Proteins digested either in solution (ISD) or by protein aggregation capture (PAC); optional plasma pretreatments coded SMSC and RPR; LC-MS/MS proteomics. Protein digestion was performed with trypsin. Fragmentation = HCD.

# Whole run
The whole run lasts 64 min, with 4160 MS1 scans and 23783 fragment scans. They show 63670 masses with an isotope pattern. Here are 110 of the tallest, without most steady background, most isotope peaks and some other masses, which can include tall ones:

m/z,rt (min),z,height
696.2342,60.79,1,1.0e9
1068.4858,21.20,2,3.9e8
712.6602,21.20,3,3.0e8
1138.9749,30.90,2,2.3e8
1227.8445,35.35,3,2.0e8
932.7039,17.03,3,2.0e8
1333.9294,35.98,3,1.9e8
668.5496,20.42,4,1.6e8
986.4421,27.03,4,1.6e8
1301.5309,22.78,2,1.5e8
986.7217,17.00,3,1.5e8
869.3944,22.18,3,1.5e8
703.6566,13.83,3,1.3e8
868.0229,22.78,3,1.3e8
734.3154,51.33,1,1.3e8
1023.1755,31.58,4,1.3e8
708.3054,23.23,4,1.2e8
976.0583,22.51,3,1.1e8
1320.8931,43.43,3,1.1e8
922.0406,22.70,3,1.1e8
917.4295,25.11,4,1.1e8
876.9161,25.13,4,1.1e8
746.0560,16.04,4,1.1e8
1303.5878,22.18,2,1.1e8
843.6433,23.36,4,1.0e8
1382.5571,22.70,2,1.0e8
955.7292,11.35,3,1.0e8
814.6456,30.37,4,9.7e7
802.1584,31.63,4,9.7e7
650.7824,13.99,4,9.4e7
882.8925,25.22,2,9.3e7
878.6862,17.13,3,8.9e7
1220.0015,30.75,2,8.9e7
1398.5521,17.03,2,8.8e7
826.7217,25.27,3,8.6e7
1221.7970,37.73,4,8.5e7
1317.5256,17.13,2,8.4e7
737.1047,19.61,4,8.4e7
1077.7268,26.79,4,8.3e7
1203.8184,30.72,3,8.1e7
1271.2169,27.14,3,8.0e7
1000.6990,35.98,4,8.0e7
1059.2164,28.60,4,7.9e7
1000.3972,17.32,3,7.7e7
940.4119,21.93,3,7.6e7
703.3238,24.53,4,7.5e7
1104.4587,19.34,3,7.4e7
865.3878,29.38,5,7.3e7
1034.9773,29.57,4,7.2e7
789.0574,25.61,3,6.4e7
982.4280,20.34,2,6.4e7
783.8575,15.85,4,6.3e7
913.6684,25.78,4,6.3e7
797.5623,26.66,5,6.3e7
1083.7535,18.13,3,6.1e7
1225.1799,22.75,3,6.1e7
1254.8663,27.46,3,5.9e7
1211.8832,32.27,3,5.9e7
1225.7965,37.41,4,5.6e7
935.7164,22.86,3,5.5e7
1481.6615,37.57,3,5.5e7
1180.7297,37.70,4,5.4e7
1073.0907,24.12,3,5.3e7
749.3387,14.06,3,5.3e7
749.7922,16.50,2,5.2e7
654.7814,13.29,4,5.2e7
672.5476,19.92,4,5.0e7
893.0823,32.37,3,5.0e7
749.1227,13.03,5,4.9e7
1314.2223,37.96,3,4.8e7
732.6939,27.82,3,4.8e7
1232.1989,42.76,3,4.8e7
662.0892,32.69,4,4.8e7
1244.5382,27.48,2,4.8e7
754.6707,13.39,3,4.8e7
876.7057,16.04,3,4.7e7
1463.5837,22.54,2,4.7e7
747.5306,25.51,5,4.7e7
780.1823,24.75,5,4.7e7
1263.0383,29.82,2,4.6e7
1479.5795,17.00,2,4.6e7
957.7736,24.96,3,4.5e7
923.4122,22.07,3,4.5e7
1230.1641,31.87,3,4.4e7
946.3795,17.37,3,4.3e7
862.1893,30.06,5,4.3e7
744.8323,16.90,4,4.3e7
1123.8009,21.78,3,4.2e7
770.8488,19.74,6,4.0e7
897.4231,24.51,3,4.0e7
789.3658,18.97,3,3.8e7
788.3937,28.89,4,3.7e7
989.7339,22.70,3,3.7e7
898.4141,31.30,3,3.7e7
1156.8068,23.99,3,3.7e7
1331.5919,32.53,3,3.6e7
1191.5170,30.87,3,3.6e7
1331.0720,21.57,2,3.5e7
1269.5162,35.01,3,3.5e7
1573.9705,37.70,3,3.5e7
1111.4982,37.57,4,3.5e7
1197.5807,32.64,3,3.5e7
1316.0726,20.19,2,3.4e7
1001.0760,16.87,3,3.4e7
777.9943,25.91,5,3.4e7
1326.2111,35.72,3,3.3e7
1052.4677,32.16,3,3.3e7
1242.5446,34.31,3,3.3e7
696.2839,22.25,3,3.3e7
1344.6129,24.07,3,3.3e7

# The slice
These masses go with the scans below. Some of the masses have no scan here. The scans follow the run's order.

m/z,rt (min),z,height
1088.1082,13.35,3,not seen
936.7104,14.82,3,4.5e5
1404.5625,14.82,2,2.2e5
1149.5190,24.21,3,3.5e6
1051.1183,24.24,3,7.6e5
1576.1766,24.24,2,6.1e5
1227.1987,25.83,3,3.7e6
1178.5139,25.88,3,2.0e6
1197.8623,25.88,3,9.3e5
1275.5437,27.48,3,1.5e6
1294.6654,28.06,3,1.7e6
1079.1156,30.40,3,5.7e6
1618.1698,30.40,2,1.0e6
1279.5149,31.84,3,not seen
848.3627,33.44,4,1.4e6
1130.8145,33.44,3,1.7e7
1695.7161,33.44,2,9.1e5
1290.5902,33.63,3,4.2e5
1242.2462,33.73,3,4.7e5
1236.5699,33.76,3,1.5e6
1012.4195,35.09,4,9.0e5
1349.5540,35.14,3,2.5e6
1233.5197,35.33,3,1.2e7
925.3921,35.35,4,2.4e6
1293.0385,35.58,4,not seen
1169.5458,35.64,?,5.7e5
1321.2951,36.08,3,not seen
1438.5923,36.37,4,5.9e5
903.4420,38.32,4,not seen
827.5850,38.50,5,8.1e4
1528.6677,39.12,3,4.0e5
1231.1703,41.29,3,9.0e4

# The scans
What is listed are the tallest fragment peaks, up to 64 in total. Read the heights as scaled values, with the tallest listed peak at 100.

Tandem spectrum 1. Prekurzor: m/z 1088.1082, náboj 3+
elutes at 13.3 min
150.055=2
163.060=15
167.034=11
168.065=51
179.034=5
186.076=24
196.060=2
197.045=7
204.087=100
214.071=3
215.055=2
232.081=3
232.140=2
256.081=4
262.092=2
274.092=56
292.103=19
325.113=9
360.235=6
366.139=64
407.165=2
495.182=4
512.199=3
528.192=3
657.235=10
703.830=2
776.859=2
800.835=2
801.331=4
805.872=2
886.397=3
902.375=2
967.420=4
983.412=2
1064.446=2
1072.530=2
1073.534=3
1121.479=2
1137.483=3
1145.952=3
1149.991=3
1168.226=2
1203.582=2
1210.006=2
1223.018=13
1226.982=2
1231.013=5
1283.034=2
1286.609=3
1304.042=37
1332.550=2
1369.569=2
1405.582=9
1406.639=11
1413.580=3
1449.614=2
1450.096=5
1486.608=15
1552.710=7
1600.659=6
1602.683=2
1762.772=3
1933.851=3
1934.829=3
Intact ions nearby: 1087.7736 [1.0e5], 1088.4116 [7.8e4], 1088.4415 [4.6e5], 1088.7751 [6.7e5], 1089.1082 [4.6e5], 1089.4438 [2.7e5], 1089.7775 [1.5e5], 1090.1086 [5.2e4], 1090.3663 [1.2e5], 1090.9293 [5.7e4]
Fragment matches: -
Peptide matches: no reliable match

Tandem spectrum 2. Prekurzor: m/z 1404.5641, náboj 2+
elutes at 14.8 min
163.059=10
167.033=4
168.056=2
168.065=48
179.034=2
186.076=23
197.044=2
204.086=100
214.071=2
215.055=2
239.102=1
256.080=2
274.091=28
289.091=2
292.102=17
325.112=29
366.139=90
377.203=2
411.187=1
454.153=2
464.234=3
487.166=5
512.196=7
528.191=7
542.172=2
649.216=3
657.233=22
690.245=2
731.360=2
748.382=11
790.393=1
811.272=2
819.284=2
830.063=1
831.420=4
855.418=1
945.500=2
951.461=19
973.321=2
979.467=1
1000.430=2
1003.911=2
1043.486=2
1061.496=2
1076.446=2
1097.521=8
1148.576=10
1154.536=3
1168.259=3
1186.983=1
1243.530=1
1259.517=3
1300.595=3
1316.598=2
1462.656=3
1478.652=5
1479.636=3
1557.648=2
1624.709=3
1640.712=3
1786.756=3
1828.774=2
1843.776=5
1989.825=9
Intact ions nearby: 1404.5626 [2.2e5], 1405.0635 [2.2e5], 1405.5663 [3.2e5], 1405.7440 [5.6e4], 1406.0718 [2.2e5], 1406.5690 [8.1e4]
Fragment matches: y3 +TEK at 377.203; y4 +S at 464.234; HexNAc-2H2O oxonium at 168.065; HexNAc-H2O oxonium at 186.076; HexNAc oxonium at 204.086; NeuAc-H2O oxonium at 274.091; NeuAc oxonium at 292.102; HexHexNAc oxonium at 366.139; HexHexNAcFuc oxonium at 512.196; Hex2HexNAc oxonium at 528.191; HexHexNAcNeuAc oxonium at 657.233; Y0 at 748.382; Y1 at 951.461; Y1+Fuc at 1097.521; Y2 at 1154.536; Y2+Fuc at 1300.595; Y3 at 1316.598; Y4 at 1478.652; Y5 at 1640.712
Peptide matches: {"GN[Glycan:HexNAc4Hex5Fuc1NeuAc1]LSTEK": "fairly confident"}

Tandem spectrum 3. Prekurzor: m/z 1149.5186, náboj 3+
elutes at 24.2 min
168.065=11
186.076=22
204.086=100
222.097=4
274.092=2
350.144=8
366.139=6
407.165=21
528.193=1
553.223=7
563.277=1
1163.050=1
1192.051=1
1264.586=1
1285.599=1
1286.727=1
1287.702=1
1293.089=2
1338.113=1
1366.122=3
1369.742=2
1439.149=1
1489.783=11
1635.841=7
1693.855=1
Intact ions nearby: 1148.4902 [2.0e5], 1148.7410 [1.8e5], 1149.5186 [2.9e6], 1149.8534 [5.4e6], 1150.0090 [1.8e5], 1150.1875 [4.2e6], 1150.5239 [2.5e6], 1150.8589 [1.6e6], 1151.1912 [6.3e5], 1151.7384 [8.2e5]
Fragment matches: -
Peptide matches: unknown

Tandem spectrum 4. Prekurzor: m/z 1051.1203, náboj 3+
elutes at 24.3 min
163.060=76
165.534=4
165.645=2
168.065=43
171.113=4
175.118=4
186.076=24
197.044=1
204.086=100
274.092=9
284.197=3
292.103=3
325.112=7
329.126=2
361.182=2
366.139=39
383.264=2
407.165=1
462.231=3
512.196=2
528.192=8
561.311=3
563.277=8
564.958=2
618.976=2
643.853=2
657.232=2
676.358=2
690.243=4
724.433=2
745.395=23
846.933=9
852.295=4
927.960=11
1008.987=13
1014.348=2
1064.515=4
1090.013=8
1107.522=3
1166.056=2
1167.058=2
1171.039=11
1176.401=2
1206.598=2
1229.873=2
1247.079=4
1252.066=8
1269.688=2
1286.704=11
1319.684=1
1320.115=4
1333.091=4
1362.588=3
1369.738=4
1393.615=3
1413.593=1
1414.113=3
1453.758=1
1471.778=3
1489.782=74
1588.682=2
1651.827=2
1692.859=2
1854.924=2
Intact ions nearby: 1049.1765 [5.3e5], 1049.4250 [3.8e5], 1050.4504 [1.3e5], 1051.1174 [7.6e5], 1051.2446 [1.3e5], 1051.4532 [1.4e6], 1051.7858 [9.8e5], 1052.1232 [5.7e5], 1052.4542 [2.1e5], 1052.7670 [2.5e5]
Fragment matches: y1 +R at 175.118; y3 +GE at 361.182; y4 +T at 462.231; y5 +T at 563.277; y6 +I at 676.358; b2 +AV at 171.113; b3 +L at 284.197; b4 +V at 383.264; b7 +NNI at 724.433; HexNAc-2H2O oxonium at 168.065; HexNAc-H2O oxonium at 186.076; HexNAc oxonium at 204.086; HexHexNAc oxonium at 366.139; Hex2HexNAc oxonium at 528.192; Y2+++ at 564.958; Y3+++ at 618.976; Y0++ at 643.853; Y1++ at 745.395; Y2++ at 846.933; Y3++ at 927.960; Y4++ at 1008.987; Y5++ at 1090.013; Y0 at 1286.704; Y1 at 1489.782; Y2 at 1692.859; Y3 at 1854.924
Peptide matches: {"AVLVNNITTGER carrying about 1865 Da of N-glycan of unsettled composition": "fairly confident"}

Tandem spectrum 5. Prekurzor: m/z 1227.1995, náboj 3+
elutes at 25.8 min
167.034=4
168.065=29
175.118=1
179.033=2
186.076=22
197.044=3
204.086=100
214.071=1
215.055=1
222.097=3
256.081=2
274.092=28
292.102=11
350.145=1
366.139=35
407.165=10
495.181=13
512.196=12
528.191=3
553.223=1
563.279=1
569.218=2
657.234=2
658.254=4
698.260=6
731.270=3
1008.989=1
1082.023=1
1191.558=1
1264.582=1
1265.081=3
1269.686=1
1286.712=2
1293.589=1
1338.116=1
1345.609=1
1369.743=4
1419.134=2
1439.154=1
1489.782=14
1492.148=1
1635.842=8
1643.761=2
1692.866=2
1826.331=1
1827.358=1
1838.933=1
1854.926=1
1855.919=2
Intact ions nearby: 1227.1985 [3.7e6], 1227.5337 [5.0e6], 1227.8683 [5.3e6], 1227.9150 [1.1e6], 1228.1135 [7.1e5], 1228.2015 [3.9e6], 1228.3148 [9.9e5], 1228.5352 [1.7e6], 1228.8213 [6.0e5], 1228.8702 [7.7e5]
Fragment matches: -
Peptide matches: unassigned

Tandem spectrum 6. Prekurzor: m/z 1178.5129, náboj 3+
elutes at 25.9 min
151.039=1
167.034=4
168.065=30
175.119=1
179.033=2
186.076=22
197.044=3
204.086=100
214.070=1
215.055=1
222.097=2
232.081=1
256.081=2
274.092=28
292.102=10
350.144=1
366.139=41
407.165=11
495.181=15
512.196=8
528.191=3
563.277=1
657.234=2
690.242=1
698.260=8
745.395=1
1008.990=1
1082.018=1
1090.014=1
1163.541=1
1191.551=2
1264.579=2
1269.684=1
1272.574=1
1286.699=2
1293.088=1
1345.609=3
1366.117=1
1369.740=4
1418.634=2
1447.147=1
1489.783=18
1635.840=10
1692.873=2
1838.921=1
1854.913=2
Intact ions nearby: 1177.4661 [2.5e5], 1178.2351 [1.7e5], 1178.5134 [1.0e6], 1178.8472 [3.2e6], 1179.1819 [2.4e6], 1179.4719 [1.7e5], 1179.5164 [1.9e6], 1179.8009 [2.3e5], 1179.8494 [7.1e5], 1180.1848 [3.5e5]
Fragment matches: -
Peptide matches: not identified

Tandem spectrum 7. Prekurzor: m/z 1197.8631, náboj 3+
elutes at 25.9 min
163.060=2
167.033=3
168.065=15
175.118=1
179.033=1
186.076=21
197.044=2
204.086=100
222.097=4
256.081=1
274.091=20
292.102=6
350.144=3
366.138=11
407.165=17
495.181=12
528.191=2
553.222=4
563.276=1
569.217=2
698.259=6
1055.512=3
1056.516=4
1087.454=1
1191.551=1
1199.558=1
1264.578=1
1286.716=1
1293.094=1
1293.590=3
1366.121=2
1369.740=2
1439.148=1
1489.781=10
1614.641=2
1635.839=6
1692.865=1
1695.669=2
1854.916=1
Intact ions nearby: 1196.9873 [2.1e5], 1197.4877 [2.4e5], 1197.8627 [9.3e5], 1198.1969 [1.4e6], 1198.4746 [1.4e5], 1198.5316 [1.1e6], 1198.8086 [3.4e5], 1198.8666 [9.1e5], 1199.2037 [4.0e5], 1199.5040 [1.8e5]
Fragment matches: -
Peptide matches: no peptide assigned

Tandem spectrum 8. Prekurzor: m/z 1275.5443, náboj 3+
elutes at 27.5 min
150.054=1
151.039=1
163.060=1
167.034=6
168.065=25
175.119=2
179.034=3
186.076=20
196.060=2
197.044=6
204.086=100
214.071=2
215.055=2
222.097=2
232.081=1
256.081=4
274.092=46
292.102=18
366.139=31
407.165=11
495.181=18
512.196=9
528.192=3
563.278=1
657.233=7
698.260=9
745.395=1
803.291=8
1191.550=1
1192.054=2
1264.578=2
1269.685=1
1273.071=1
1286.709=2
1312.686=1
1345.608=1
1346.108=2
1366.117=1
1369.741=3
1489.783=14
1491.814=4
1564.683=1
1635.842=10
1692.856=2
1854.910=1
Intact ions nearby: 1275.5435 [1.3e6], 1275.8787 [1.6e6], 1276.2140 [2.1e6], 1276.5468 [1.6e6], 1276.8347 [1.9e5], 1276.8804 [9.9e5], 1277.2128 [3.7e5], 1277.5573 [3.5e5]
Fragment matches: -
Peptide matches: unknown

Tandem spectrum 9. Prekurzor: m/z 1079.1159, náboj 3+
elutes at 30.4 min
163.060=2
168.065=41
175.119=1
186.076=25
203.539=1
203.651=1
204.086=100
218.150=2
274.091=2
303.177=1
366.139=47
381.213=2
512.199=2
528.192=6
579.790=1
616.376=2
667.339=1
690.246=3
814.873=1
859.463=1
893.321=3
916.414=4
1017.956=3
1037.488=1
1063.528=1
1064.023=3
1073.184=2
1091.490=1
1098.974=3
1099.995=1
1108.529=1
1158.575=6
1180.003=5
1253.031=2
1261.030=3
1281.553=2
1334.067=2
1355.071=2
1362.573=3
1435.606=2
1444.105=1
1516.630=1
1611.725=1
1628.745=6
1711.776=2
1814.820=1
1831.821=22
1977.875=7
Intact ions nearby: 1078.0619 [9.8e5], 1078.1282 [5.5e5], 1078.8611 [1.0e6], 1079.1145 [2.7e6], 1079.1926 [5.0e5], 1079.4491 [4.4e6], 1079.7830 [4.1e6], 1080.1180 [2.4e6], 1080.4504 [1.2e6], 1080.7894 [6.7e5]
Fragment matches: y2 +AK at 218.150; y3 +Y at 381.213; y6 +NTA at 667.339; HexNAc-2H2O oxonium at 168.065; HexNAc-H2O oxonium at 186.076; HexNAc oxonium at 204.086; HexHexNAc oxonium at 366.139; HexHexNAcFuc oxonium at 512.199; Hex2HexNAc oxonium at 528.192; Y0++ at 814.873; Y1++ at 916.414; Y2++ at 1017.956; Y3++ at 1098.974; Y4++ at 1180.003; Y5++ at 1261.030; Y0 at 1628.745; Y1 at 1831.821; Y1+Fuc at 1977.875
Peptide matches: {"VDLEDFEN[Glycan:HexNAc4Hex4Fuc1]NTAYAK": "fairly confident"}

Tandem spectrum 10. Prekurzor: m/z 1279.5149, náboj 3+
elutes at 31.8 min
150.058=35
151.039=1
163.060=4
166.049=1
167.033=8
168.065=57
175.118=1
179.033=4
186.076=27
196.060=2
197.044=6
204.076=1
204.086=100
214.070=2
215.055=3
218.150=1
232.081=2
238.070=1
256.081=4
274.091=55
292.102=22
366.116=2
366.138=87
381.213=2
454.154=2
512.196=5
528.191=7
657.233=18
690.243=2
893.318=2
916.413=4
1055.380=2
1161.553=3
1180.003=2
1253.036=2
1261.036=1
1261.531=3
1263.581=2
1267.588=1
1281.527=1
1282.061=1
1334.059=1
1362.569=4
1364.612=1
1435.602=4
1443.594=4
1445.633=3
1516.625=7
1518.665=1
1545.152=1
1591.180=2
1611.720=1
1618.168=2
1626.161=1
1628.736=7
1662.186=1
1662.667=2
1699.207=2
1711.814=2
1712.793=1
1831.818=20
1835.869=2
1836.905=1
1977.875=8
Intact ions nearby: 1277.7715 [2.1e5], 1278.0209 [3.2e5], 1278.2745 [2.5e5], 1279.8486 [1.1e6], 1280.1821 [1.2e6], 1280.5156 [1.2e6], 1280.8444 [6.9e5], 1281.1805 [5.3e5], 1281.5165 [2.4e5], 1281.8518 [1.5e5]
Fragment matches: -
Peptide matches: unassigned

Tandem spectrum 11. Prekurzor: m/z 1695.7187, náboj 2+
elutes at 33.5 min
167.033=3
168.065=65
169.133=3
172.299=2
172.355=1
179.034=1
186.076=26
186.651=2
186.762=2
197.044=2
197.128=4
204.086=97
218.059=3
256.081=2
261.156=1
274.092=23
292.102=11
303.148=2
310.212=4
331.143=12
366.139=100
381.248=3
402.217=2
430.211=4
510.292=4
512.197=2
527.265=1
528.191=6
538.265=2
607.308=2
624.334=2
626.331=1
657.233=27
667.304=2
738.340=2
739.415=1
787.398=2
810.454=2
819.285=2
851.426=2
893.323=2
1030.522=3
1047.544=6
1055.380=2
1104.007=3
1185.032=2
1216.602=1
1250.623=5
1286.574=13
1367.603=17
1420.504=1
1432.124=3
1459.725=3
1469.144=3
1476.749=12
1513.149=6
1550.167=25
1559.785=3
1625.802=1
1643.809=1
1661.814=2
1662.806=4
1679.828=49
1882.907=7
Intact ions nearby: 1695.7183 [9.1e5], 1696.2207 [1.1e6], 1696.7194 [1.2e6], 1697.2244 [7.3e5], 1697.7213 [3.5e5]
Fragment matches: y2 +NK at 261.156; y4 +NY at 538.265; y5 +E at 667.304; y6 +A at 738.340; y7 +L at 851.426; y9 +PV at 1047.544; b2 +C[Carbamidomethyl]G at 218.059; b3 +L at 331.143; b4 +V at 430.211; b5 +P at 527.265; b6 +V at 626.331; b7 +L at 739.415; b8 +A at 810.454; b11 +ENY at 1216.602; y9-NH3 at 1030.522; a3 at 303.148; a4 at 402.217; HexNAc-2H2O oxonium at 168.065; HexNAc-H2O oxonium at 186.076; HexNAc oxonium at 204.086; NeuAc-H2O oxonium at 274.092; NeuAc oxonium at 292.102; HexHexNAc oxonium at 366.139; Hex2HexNAc oxonium at 528.191; HexHexNAcNeuAc oxonium at 657.233; Y4++ at 1104.007; Y5++ at 1185.032; Y0 at 1476.749; Y1 at 1679.828; Y2 at 1882.907; int VP-CO at 169.133; int VP at 197.128; int LVP at 310.212; int PVLA at 381.248; int PVLAE at 510.292; int PVLAEN at 624.334
Peptide matches: {"C[Carbamidomethyl]GLVPVLAENYNK carrying about 1914 Da of N-glycan of unsettled composition": "fairly confident"}

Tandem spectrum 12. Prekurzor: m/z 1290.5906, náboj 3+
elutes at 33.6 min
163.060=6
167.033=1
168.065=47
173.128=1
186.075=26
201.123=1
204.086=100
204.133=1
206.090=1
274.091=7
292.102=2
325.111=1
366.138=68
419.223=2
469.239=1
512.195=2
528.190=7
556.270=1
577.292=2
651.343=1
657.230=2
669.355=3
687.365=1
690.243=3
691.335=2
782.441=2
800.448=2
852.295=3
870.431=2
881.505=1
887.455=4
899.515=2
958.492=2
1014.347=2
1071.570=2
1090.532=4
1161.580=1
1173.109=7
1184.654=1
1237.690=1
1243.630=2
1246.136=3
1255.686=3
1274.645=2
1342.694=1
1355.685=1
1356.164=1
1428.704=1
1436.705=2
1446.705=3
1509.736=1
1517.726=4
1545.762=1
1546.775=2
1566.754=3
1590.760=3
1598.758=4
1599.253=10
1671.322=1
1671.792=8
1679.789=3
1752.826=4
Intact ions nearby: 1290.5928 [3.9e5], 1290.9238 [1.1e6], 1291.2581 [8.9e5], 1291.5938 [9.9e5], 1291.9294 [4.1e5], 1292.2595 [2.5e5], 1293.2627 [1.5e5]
Fragment matches: y2 +GK at 204.133; y4 +SQ at 419.223; y6 +GT at 577.292; y7 +N at 691.335; y9 +PV at 887.455; y10 +A at 958.492; y13 +GDL at 1243.630; y14 +V at 1342.694; b2 +SL at 201.123; b7 at 687.365; b8 +I at 800.448; b9 +V at 899.515; b11 +GD at 1071.570; b12 +L at 1184.654; b13 +A at 1255.686; y9-NH3 at 870.431; b5-H2O at 469.239; b6-H2O at 556.270; b7-H2O at 669.355; b8-H2O at 782.441; b9-H2O at 881.505; a2 at 173.128; HexNAc-2H2O oxonium at 168.065; HexNAc-H2O oxonium at 186.075; HexNAc oxonium at 204.086; HexHexNAc oxonium at 366.138; HexHexNAcFuc oxonium at 512.195; Hex2HexNAc oxonium at 528.190; Y1++ at 1173.109; Y1+Fuc++ at 1246.136; Y2++ at 1274.645; Y3++ at 1355.685; Y4++ at 1436.705; Y5++ at 1517.726
Peptide matches: {"SLTQGSLIVGDLAPVNGTSQGK carrying about 1728 Da of N-glycan of unsettled composition": "fairly confident"}

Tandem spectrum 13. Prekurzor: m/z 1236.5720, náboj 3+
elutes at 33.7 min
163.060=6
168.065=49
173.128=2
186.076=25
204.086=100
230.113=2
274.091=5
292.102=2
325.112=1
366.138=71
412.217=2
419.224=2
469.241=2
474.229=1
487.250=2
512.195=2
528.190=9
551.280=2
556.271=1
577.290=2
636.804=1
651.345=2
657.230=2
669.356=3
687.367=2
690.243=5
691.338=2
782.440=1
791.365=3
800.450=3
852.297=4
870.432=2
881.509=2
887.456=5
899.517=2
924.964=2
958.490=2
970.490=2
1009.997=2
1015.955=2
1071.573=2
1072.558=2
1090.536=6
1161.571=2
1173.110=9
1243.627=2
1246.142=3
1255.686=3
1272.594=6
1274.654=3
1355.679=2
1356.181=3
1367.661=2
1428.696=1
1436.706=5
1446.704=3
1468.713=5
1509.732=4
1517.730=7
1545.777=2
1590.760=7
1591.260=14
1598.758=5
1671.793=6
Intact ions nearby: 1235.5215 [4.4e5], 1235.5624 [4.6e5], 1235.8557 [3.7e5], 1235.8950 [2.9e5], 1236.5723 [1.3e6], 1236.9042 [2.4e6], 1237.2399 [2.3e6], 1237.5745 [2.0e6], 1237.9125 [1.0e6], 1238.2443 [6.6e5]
Fragment matches: y4 at 419.224; y6 +GT at 577.290; y7 +N at 691.338; y9 +PV at 887.456; y10 +A at 958.490; y13 +GDL at 1243.627; b5 at 487.250; b7 +SL at 687.367; b8 +I at 800.450; b9 +V at 899.517; b11 +GD at 1071.573; b13 +LA at 1255.686; y9-NH3 at 870.432; b4-H2O at 412.217; b5-H2O at 469.241; b6-H2O at 556.271; b7-H2O at 669.356; b8-H2O at 782.440; b9-H2O at 881.509; a2 at 173.128; HexNAc-2H2O oxonium at 168.065; HexNAc-H2O oxonium at 186.076; HexNAc oxonium at 204.086; HexHexNAc oxonium at 366.138; HexHexNAcFuc oxonium at 512.195; Hex2HexNAc oxonium at 528.190; Y1++ at 1173.110; Y1+Fuc++ at 1246.142; Y2++ at 1274.654; Y3++ at 1355.679; Y4++ at 1436.706; Y5++ at 1517.730; int TQ at 230.113; Y3++ 13C at 1356.181
Peptide matches: {"SLTQGSLIVGDLAPVNGTSQGK with an N-glycan of about 1566 Da, composition not settled": "fairly confident"}

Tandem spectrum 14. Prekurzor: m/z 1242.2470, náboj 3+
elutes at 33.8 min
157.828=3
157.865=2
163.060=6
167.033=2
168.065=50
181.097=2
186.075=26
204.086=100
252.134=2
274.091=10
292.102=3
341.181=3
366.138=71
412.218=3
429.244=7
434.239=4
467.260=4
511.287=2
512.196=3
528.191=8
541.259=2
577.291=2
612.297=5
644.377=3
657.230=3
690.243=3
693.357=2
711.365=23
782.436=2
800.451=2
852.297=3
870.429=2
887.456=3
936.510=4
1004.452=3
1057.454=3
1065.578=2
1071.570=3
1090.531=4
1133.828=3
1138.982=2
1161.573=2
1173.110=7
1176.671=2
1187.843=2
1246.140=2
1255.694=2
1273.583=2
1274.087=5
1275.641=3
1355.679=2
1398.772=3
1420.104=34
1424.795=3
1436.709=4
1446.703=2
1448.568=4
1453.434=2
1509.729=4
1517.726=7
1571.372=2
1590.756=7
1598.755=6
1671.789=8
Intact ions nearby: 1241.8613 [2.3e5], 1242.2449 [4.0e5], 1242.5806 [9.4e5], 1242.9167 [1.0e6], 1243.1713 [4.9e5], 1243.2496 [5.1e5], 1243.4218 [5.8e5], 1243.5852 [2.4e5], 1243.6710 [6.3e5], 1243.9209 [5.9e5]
Fragment matches: -
Peptide matches: not identified

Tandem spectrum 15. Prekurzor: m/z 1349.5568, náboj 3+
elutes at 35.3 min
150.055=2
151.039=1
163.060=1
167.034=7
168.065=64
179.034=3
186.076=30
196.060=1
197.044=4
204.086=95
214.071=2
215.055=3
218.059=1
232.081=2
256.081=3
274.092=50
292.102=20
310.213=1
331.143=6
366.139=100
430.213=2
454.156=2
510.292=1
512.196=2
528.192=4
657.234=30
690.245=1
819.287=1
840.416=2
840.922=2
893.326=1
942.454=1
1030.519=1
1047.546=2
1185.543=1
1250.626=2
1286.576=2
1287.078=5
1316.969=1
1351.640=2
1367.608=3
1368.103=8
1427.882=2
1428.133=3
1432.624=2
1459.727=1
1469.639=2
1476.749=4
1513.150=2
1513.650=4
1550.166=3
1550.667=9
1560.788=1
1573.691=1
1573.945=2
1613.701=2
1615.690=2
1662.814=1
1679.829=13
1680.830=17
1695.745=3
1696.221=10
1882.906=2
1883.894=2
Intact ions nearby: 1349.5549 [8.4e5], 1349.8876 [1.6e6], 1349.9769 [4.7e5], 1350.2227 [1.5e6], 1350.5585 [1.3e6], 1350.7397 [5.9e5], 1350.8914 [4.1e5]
Fragment matches: y9 at 1047.546; b2 +C[Carbamidomethyl]G at 218.059; b3 +L at 331.143; b4 +V at 430.213; y9-NH3 at 1030.519; HexNAc-2H2O oxonium at 168.065; HexNAc-H2O oxonium at 186.076; HexNAc oxonium at 204.086; NeuAc-H2O oxonium at 274.092; NeuAc oxonium at 292.102; HexHexNAc oxonium at 366.139; Hex2HexNAc oxonium at 528.192; HexHexNAcNeuAc oxonium at 657.234; Y1++ at 840.416; Y0 at 1476.749; Y1 at 1679.829; Y2 at 1882.906; int LVP at 310.213; int PVLAE at 510.292; Y1++ 13C at 840.922; Y1 13C at 1680.830; Y2 13C at 1883.894
Peptide matches: {"C[Carbamidomethyl]GLVPVLAENYNK plus an N-glycan near 2570 Da; its composition is open": "fairly confident"}

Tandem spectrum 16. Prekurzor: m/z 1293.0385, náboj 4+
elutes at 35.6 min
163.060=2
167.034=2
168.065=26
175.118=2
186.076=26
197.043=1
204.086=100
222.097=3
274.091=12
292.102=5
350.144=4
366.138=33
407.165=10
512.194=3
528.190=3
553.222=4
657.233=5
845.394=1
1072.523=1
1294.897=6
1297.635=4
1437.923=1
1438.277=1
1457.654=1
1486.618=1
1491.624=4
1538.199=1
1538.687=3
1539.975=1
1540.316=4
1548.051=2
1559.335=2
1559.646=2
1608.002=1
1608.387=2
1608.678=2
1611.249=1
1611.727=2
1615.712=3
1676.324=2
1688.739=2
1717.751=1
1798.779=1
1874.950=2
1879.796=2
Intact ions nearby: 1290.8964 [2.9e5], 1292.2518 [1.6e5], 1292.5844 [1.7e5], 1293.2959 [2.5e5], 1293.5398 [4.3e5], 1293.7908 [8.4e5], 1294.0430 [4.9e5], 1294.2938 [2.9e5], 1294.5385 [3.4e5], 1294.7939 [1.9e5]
Fragment matches: y1 +R at 175.118; y6 at 845.394; y9 +GAV at 1072.523; y11 +PQ at 1297.635; HexNAc-2H2O oxonium at 168.065; HexNAc-H2O oxonium at 186.076; HexNAc oxonium at 204.086; NeuAc-H2O oxonium at 274.091; NeuAc oxonium at 292.102; HexHexNAc oxonium at 366.138; HexHexNAcFuc oxonium at 512.194; Hex2HexNAc oxonium at 528.190; HexHexNAcNeuAc oxonium at 657.233; Y1++ at 1615.712; Y1+Fuc++ at 1688.739
Peptide matches: {"LC[Carbamidomethyl]HTHGWN[Glycan:HexNAc6Hex3Fuc1NeuAc1]ETSEFMPQGAVFSC[Carbamidomethyl]LYR": "fairly confident"}

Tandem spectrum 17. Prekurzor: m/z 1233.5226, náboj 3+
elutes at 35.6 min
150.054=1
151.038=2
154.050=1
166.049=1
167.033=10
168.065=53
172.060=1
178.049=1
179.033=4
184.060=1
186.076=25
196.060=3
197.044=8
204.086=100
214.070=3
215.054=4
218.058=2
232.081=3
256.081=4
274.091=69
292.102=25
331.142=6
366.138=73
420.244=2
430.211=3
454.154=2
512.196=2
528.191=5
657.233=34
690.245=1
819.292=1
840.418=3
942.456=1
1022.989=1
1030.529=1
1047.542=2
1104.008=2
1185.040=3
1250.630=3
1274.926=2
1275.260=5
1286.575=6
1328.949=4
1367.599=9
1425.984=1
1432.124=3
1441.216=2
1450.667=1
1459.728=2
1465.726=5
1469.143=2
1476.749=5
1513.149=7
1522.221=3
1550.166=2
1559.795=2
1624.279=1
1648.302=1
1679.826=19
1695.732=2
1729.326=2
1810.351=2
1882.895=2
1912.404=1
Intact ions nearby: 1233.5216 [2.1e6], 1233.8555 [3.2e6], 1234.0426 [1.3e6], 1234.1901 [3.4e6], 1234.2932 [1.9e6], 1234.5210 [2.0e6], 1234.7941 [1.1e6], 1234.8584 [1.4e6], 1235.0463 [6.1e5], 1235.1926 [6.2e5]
Fragment matches: y9 at 1047.542; b2 +C[Carbamidomethyl]G at 218.058; b3 +L at 331.142; b4 +V at 430.211; y9-NH3 at 1030.529; HexNAc-2H2O oxonium at 168.065; HexNAc-H2O oxonium at 186.076; HexNAc oxonium at 204.086; NeuAc-H2O oxonium at 274.091; NeuAc oxonium at 292.102; HexHexNAc oxonium at 366.138; HexHexNAcFuc oxonium at 512.196; Hex2HexNAc oxonium at 528.191; HexHexNAcNeuAc oxonium at 657.233; Y1++ at 840.418; Y3++ at 1022.989; Y4++ at 1104.008; Y5++ at 1185.040; Y0 at 1476.749; Y1 at 1679.826; Y2 at 1882.895
Peptide matches: {"C[Carbamidomethyl]GLVPVLAENYN[Glycan:HexNAc4Hex6Fuc1NeuAc1]K": "fairly confident"}

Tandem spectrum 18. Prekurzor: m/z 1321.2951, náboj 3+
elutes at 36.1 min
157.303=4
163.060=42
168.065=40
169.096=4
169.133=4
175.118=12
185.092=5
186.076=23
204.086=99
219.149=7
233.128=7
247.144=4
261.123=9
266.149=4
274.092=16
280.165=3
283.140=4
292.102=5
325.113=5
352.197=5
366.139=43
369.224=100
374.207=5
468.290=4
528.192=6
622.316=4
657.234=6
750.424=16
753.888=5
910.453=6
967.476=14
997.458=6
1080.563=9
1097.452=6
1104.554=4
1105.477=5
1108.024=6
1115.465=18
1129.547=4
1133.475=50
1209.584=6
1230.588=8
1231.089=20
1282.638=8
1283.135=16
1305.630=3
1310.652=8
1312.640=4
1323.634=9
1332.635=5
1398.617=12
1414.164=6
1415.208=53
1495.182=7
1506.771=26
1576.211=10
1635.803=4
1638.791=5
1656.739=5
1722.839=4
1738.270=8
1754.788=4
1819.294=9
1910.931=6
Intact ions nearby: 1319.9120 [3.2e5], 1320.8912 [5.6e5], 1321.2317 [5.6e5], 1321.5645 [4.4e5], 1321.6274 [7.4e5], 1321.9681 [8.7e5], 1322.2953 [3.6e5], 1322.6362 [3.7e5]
Fragment matches: y1 +R at 175.118; y3 +PP at 369.224; y4 +V at 468.290; y7 +PNA at 750.424; y8 +C[Carbamidomethyl] at 910.453; y9 +G at 967.476; y10 +L at 1080.563; y12 +TE at 1310.652; y14 +PV at 1506.771; y14++ at 753.888; y15 +E at 1635.803; y16 +S at 1722.839; y18 +ST at 1910.931; y21++ +PSI at 1104.554; y25++ at 1282.638; y28++ +PPA at 1415.208; b11 at 1133.475; b14 +PPA at 1398.617; b18 at 1754.788; y3-NH3 at 352.197; b11-H2O at 1115.465; a11 at 1105.477; int PA at 169.096; int PS at 185.092; int PPA at 266.149; int PNA at 283.140; y25++ 13C at 1283.135
Peptide matches: {"GVDSDC[Carbamidomethyl]PSTTLPPAPATSPSISTSEPVTELGC[Carbamidomethyl]PNAVPPR": "fairly confident"}

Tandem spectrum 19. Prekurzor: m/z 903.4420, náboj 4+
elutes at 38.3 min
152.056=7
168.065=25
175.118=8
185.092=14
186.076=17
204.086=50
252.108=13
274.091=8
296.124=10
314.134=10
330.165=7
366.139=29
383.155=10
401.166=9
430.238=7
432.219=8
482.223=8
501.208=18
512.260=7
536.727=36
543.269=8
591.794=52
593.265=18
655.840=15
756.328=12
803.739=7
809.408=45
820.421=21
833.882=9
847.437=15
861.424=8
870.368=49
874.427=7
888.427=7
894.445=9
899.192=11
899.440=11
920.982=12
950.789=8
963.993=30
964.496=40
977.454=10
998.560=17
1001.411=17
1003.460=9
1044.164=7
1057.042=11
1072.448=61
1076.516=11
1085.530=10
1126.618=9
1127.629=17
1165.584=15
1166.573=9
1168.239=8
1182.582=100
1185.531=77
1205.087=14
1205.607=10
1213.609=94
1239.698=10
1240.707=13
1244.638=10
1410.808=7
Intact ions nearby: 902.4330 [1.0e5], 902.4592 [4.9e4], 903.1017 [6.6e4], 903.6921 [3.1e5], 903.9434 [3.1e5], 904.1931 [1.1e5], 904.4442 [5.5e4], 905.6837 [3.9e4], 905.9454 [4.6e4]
Fragment matches: y1 +R at 175.118; y4 +SPA at 430.238; y11 at 1085.530; y11++ at 543.269; y12 +P at 1182.582; y12++ at 591.794; y13++ +K at 655.840; y16++ +TDL at 820.421; y19++ +SSL at 963.993; y21++ +SV at 1057.042; y24++ +PSE at 1213.609; y24+++ at 809.408; b2 +HN at 252.108; b4 +LF at 512.260; b6 +ED at 756.328; b7 +N at 870.368; b8 +M at 1001.411; b8++ at 501.208; b9 +A at 1072.448; b9++ at 536.727; b10 +L at 1185.531; b10++ at 593.265; y24-NH3++ at 1205.087; b15-H2O++ at 833.882; b18-H2O++ at 977.454; int PS at 185.092; int PSE-H2O at 296.124; int PSE at 314.134; int LTD at 330.165; int PSES at 401.166; y19++ 13C at 964.496
Peptide matches: {"HNLFEDNMALPSESVSSLTDLKPPTGSNQASPAR": "fairly confident"}

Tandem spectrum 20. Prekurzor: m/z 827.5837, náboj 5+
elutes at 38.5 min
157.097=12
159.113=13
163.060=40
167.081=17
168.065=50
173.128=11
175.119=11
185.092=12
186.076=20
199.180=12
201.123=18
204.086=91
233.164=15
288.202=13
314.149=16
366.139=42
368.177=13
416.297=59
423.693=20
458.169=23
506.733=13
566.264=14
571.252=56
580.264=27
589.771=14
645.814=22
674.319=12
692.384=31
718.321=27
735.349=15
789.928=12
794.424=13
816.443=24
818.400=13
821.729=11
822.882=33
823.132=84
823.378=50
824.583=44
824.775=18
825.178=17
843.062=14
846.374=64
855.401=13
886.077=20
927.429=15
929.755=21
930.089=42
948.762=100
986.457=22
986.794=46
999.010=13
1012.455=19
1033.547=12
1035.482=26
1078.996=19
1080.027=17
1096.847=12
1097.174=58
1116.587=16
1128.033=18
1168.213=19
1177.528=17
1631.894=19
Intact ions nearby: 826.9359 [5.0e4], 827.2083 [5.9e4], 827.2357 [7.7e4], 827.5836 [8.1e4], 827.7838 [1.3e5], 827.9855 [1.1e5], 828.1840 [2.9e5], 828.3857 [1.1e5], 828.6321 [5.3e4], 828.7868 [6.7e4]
Fragment matches: y3 +IRK at 416.297; y8 at 1033.547; y21+++ at 843.062; y22+++ +E at 886.077; y23+++ +M at 929.755; y24+++ +G at 948.762; y25+++ +L at 986.457; y26+++ +F at 1035.482; y28+++ +PS at 1096.847; b4 at 458.169; b5 +L at 571.252; b6 +F at 718.321; b7 +Q at 846.374; b10 +PSF at 1177.528; y9-CH4SO at 1116.587; b9-H2O at 1012.455; y23+++ 13C at 930.089; y25+++ 13C at 986.794
Peptide matches: {"C[Carbamidomethyl]PEALFQPSFLGMESC[Carbamidomethyl]GIHETTFNSIM[Oxidation]KC[Carbamidomethyl]DVDIRK": "tentative", "C[Carbamidomethyl]PEALFQPSFLGM[Oxidation]ESC[Carbamidomethyl]GIHETTFNSIMKC[Carbamidomethyl]DVDIRK": "doubtful"}

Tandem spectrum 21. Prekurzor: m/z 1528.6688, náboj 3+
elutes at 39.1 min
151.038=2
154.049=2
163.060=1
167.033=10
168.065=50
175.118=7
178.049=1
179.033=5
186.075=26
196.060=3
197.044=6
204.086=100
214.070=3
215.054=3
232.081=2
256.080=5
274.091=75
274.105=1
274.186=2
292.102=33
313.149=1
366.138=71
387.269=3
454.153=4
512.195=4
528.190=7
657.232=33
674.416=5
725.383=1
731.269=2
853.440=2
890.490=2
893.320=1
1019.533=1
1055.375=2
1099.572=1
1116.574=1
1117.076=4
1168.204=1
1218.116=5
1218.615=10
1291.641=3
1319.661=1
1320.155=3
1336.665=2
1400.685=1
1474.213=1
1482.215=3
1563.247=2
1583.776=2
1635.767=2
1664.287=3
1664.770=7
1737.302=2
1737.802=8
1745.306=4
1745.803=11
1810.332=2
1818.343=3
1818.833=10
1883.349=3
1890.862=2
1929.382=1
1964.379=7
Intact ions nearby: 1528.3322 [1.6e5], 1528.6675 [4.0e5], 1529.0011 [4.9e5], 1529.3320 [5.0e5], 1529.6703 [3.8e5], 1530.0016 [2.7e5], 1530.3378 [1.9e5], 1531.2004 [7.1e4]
Fragment matches: y1 +R at 175.118; y2 +V at 274.186; y3 +L at 387.269; y6 +STV at 674.416; y8 +TD at 890.490; y9 +E at 1019.533; b7 at 725.383; b8 +Q at 853.440; b10 +FV at 1099.572; HexNAc-2H2O oxonium at 168.065; HexNAc-H2O oxonium at 186.075; HexNAc oxonium at 204.086; NeuAc-H2O oxonium at 274.091; NeuAc oxonium at 292.102; HexHexNAc oxonium at 366.138; HexHexNAcFuc oxonium at 512.195; Hex2HexNAc oxonium at 528.190; HexHexNAcNeuAc oxonium at 657.232; Y1++ at 1218.116; Y2++ at 1319.661; Y3++ at 1400.685; int PTN at 313.149; Y1++ 13C at 1218.615; Y2++ 13C at 1320.155
Peptide matches: {"LDAPTNLQFVN[Glycan:HexNAc4Hex5Fuc1NeuAc2]ETDSTVLVR at M+1": "fairly confident"}

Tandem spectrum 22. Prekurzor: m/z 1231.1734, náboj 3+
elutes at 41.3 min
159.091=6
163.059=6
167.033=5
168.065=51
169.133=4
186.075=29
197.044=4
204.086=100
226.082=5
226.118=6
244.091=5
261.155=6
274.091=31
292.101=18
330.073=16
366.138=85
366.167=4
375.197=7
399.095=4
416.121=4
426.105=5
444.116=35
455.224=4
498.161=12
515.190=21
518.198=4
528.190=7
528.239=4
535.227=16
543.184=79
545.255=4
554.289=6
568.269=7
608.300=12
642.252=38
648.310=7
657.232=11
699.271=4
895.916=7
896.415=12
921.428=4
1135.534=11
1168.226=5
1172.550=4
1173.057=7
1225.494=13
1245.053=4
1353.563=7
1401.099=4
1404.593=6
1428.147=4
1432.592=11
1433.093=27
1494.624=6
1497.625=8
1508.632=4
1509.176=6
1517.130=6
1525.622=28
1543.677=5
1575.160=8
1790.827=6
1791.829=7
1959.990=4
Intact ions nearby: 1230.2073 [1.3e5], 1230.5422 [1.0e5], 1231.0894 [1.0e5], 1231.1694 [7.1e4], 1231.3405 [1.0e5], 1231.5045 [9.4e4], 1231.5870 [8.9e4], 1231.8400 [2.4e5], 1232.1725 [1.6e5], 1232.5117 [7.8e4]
Fragment matches: y2 +NK at 261.155; y3 +N at 375.197; y4 +C[Carbamidomethyl] at 535.227; y5 +I at 648.310; y7 +C[Carbamidomethyl]I at 921.428; y12 at 1543.677; y22++ at 1353.563; y24++ +GT at 1432.592; y26++ +GE at 1525.622; y27++ +V at 1575.160; b3 +C[Pyro-carbamidomethyl]GE at 330.073; b4 +N at 444.116; b5 +V at 543.184; b6 +V at 642.252; b7 +G at 699.271; y4-NH3 at 518.198; b4-H2O at 426.105; a4 at 416.121; a5 at 515.190; prec-NH3+++ at 1225.494; int GEG-H2O at 226.082; int GEG at 244.091; y24++ 13C at 1433.093
Peptide matches: {"C[Pyro-carbamidomethyl]GENVVGEGTGC[Carbamidomethyl]TAM[Oxidation]DQVFHVDC[Carbamidomethyl]FTC[Carbamidomethyl]IIC[Carbamidomethyl]NNK": "doubtful"}

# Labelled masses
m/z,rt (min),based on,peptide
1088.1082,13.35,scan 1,unknown
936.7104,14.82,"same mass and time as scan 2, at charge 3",GN[Glycan:HexNAc4Hex5Fuc1NeuAc1]LSTEK
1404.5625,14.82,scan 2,GN[Glycan:HexNAc4Hex5Fuc1NeuAc1]LSTEK
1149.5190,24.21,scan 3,unknown
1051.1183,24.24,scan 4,"AVLVNNITTGER, glycosylated (about 1865 Da of glycan, composition uncertain)"
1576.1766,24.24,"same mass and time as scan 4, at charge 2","AVLVNNITTGER with an N-glycan of about 1865 Da, composition not settled"
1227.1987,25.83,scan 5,unknown
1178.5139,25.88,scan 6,unknown
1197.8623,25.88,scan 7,unknown
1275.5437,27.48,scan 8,unknown
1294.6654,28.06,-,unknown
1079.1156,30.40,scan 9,VDLEDFEN[Glycan:HexNAc4Hex4Fuc1]NTAYAK
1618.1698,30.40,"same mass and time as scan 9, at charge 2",VDLEDFEN[Glycan:HexNAc4Hex4Fuc1]NTAYAK
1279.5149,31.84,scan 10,unknown
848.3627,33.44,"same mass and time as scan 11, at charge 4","C[Carbamidomethyl]GLVPVLAENYNK, glycosylated (about 1914 Da of glycan, composition uncertain)"
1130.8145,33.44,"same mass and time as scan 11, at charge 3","C[Carbamidomethyl]GLVPVLAENYNK, glycosylated (about 1914 Da of glycan, composition uncertain)"
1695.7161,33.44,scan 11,C[Carbamidomethyl]GLVPVLAENYNK plus an N-glycan near 1914 Da; its composition is open
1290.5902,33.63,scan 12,SLTQGSLIVGDLAPVNGTSQGK plus an N-glycan near 1728 Da; its composition is open
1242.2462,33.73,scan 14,unknown
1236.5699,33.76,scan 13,SLTQGSLIVGDLAPVNGTSQGK carrying about 1566 Da of N-glycan of unsettled composition
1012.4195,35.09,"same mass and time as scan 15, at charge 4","C[Carbamidomethyl]GLVPVLAENYNK with an N-glycan of about 2570 Da, composition not settled"
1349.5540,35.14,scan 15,"C[Carbamidomethyl]GLVPVLAENYNK with an N-glycan of about 2570 Da, composition not settled"
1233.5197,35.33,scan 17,C[Carbamidomethyl]GLVPVLAENYN[Glycan:HexNAc4Hex6Fuc1NeuAc1]K
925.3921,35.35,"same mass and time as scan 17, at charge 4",C[Carbamidomethyl]GLVPVLAENYN[Glycan:HexNAc4Hex6Fuc1NeuAc1]K
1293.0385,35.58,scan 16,LC[Carbamidomethyl]HTHGWN[Glycan:HexNAc6Hex3Fuc1NeuAc1]ETSEFMPQGAVFSC[Carbamidomethyl]LYR
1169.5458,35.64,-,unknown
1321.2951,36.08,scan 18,GVDSDC[Carbamidomethyl]PSTTLPPAPATSPSISTSEPVTELGC[Carbamidomethyl]PNAVPPR
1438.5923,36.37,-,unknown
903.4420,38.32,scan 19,HNLFEDNMALPSESVSSLTDLKPPTGSNQASPAR
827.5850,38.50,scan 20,C[Carbamidomethyl]PEALFQPSFLGMESC[Carbamidomethyl]GIHETTFNSIM[Oxidation]KC[Carbamidomethyl]DVDIRK (site uncertain)
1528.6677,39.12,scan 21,LDAPTNLQFVN[Glycan:HexNAc4Hex5Fuc1NeuAc2]ETDSTVLVR at M+1
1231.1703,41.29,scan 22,C[Pyro-carbamidomethyl]GENVVGEGTGC[Carbamidomethyl]TAM[Oxidation]DQVFHVDC[Carbamidomethyl]FTC[Carbamidomethyl]IIC[Carbamidomethyl]NNK (only a guess)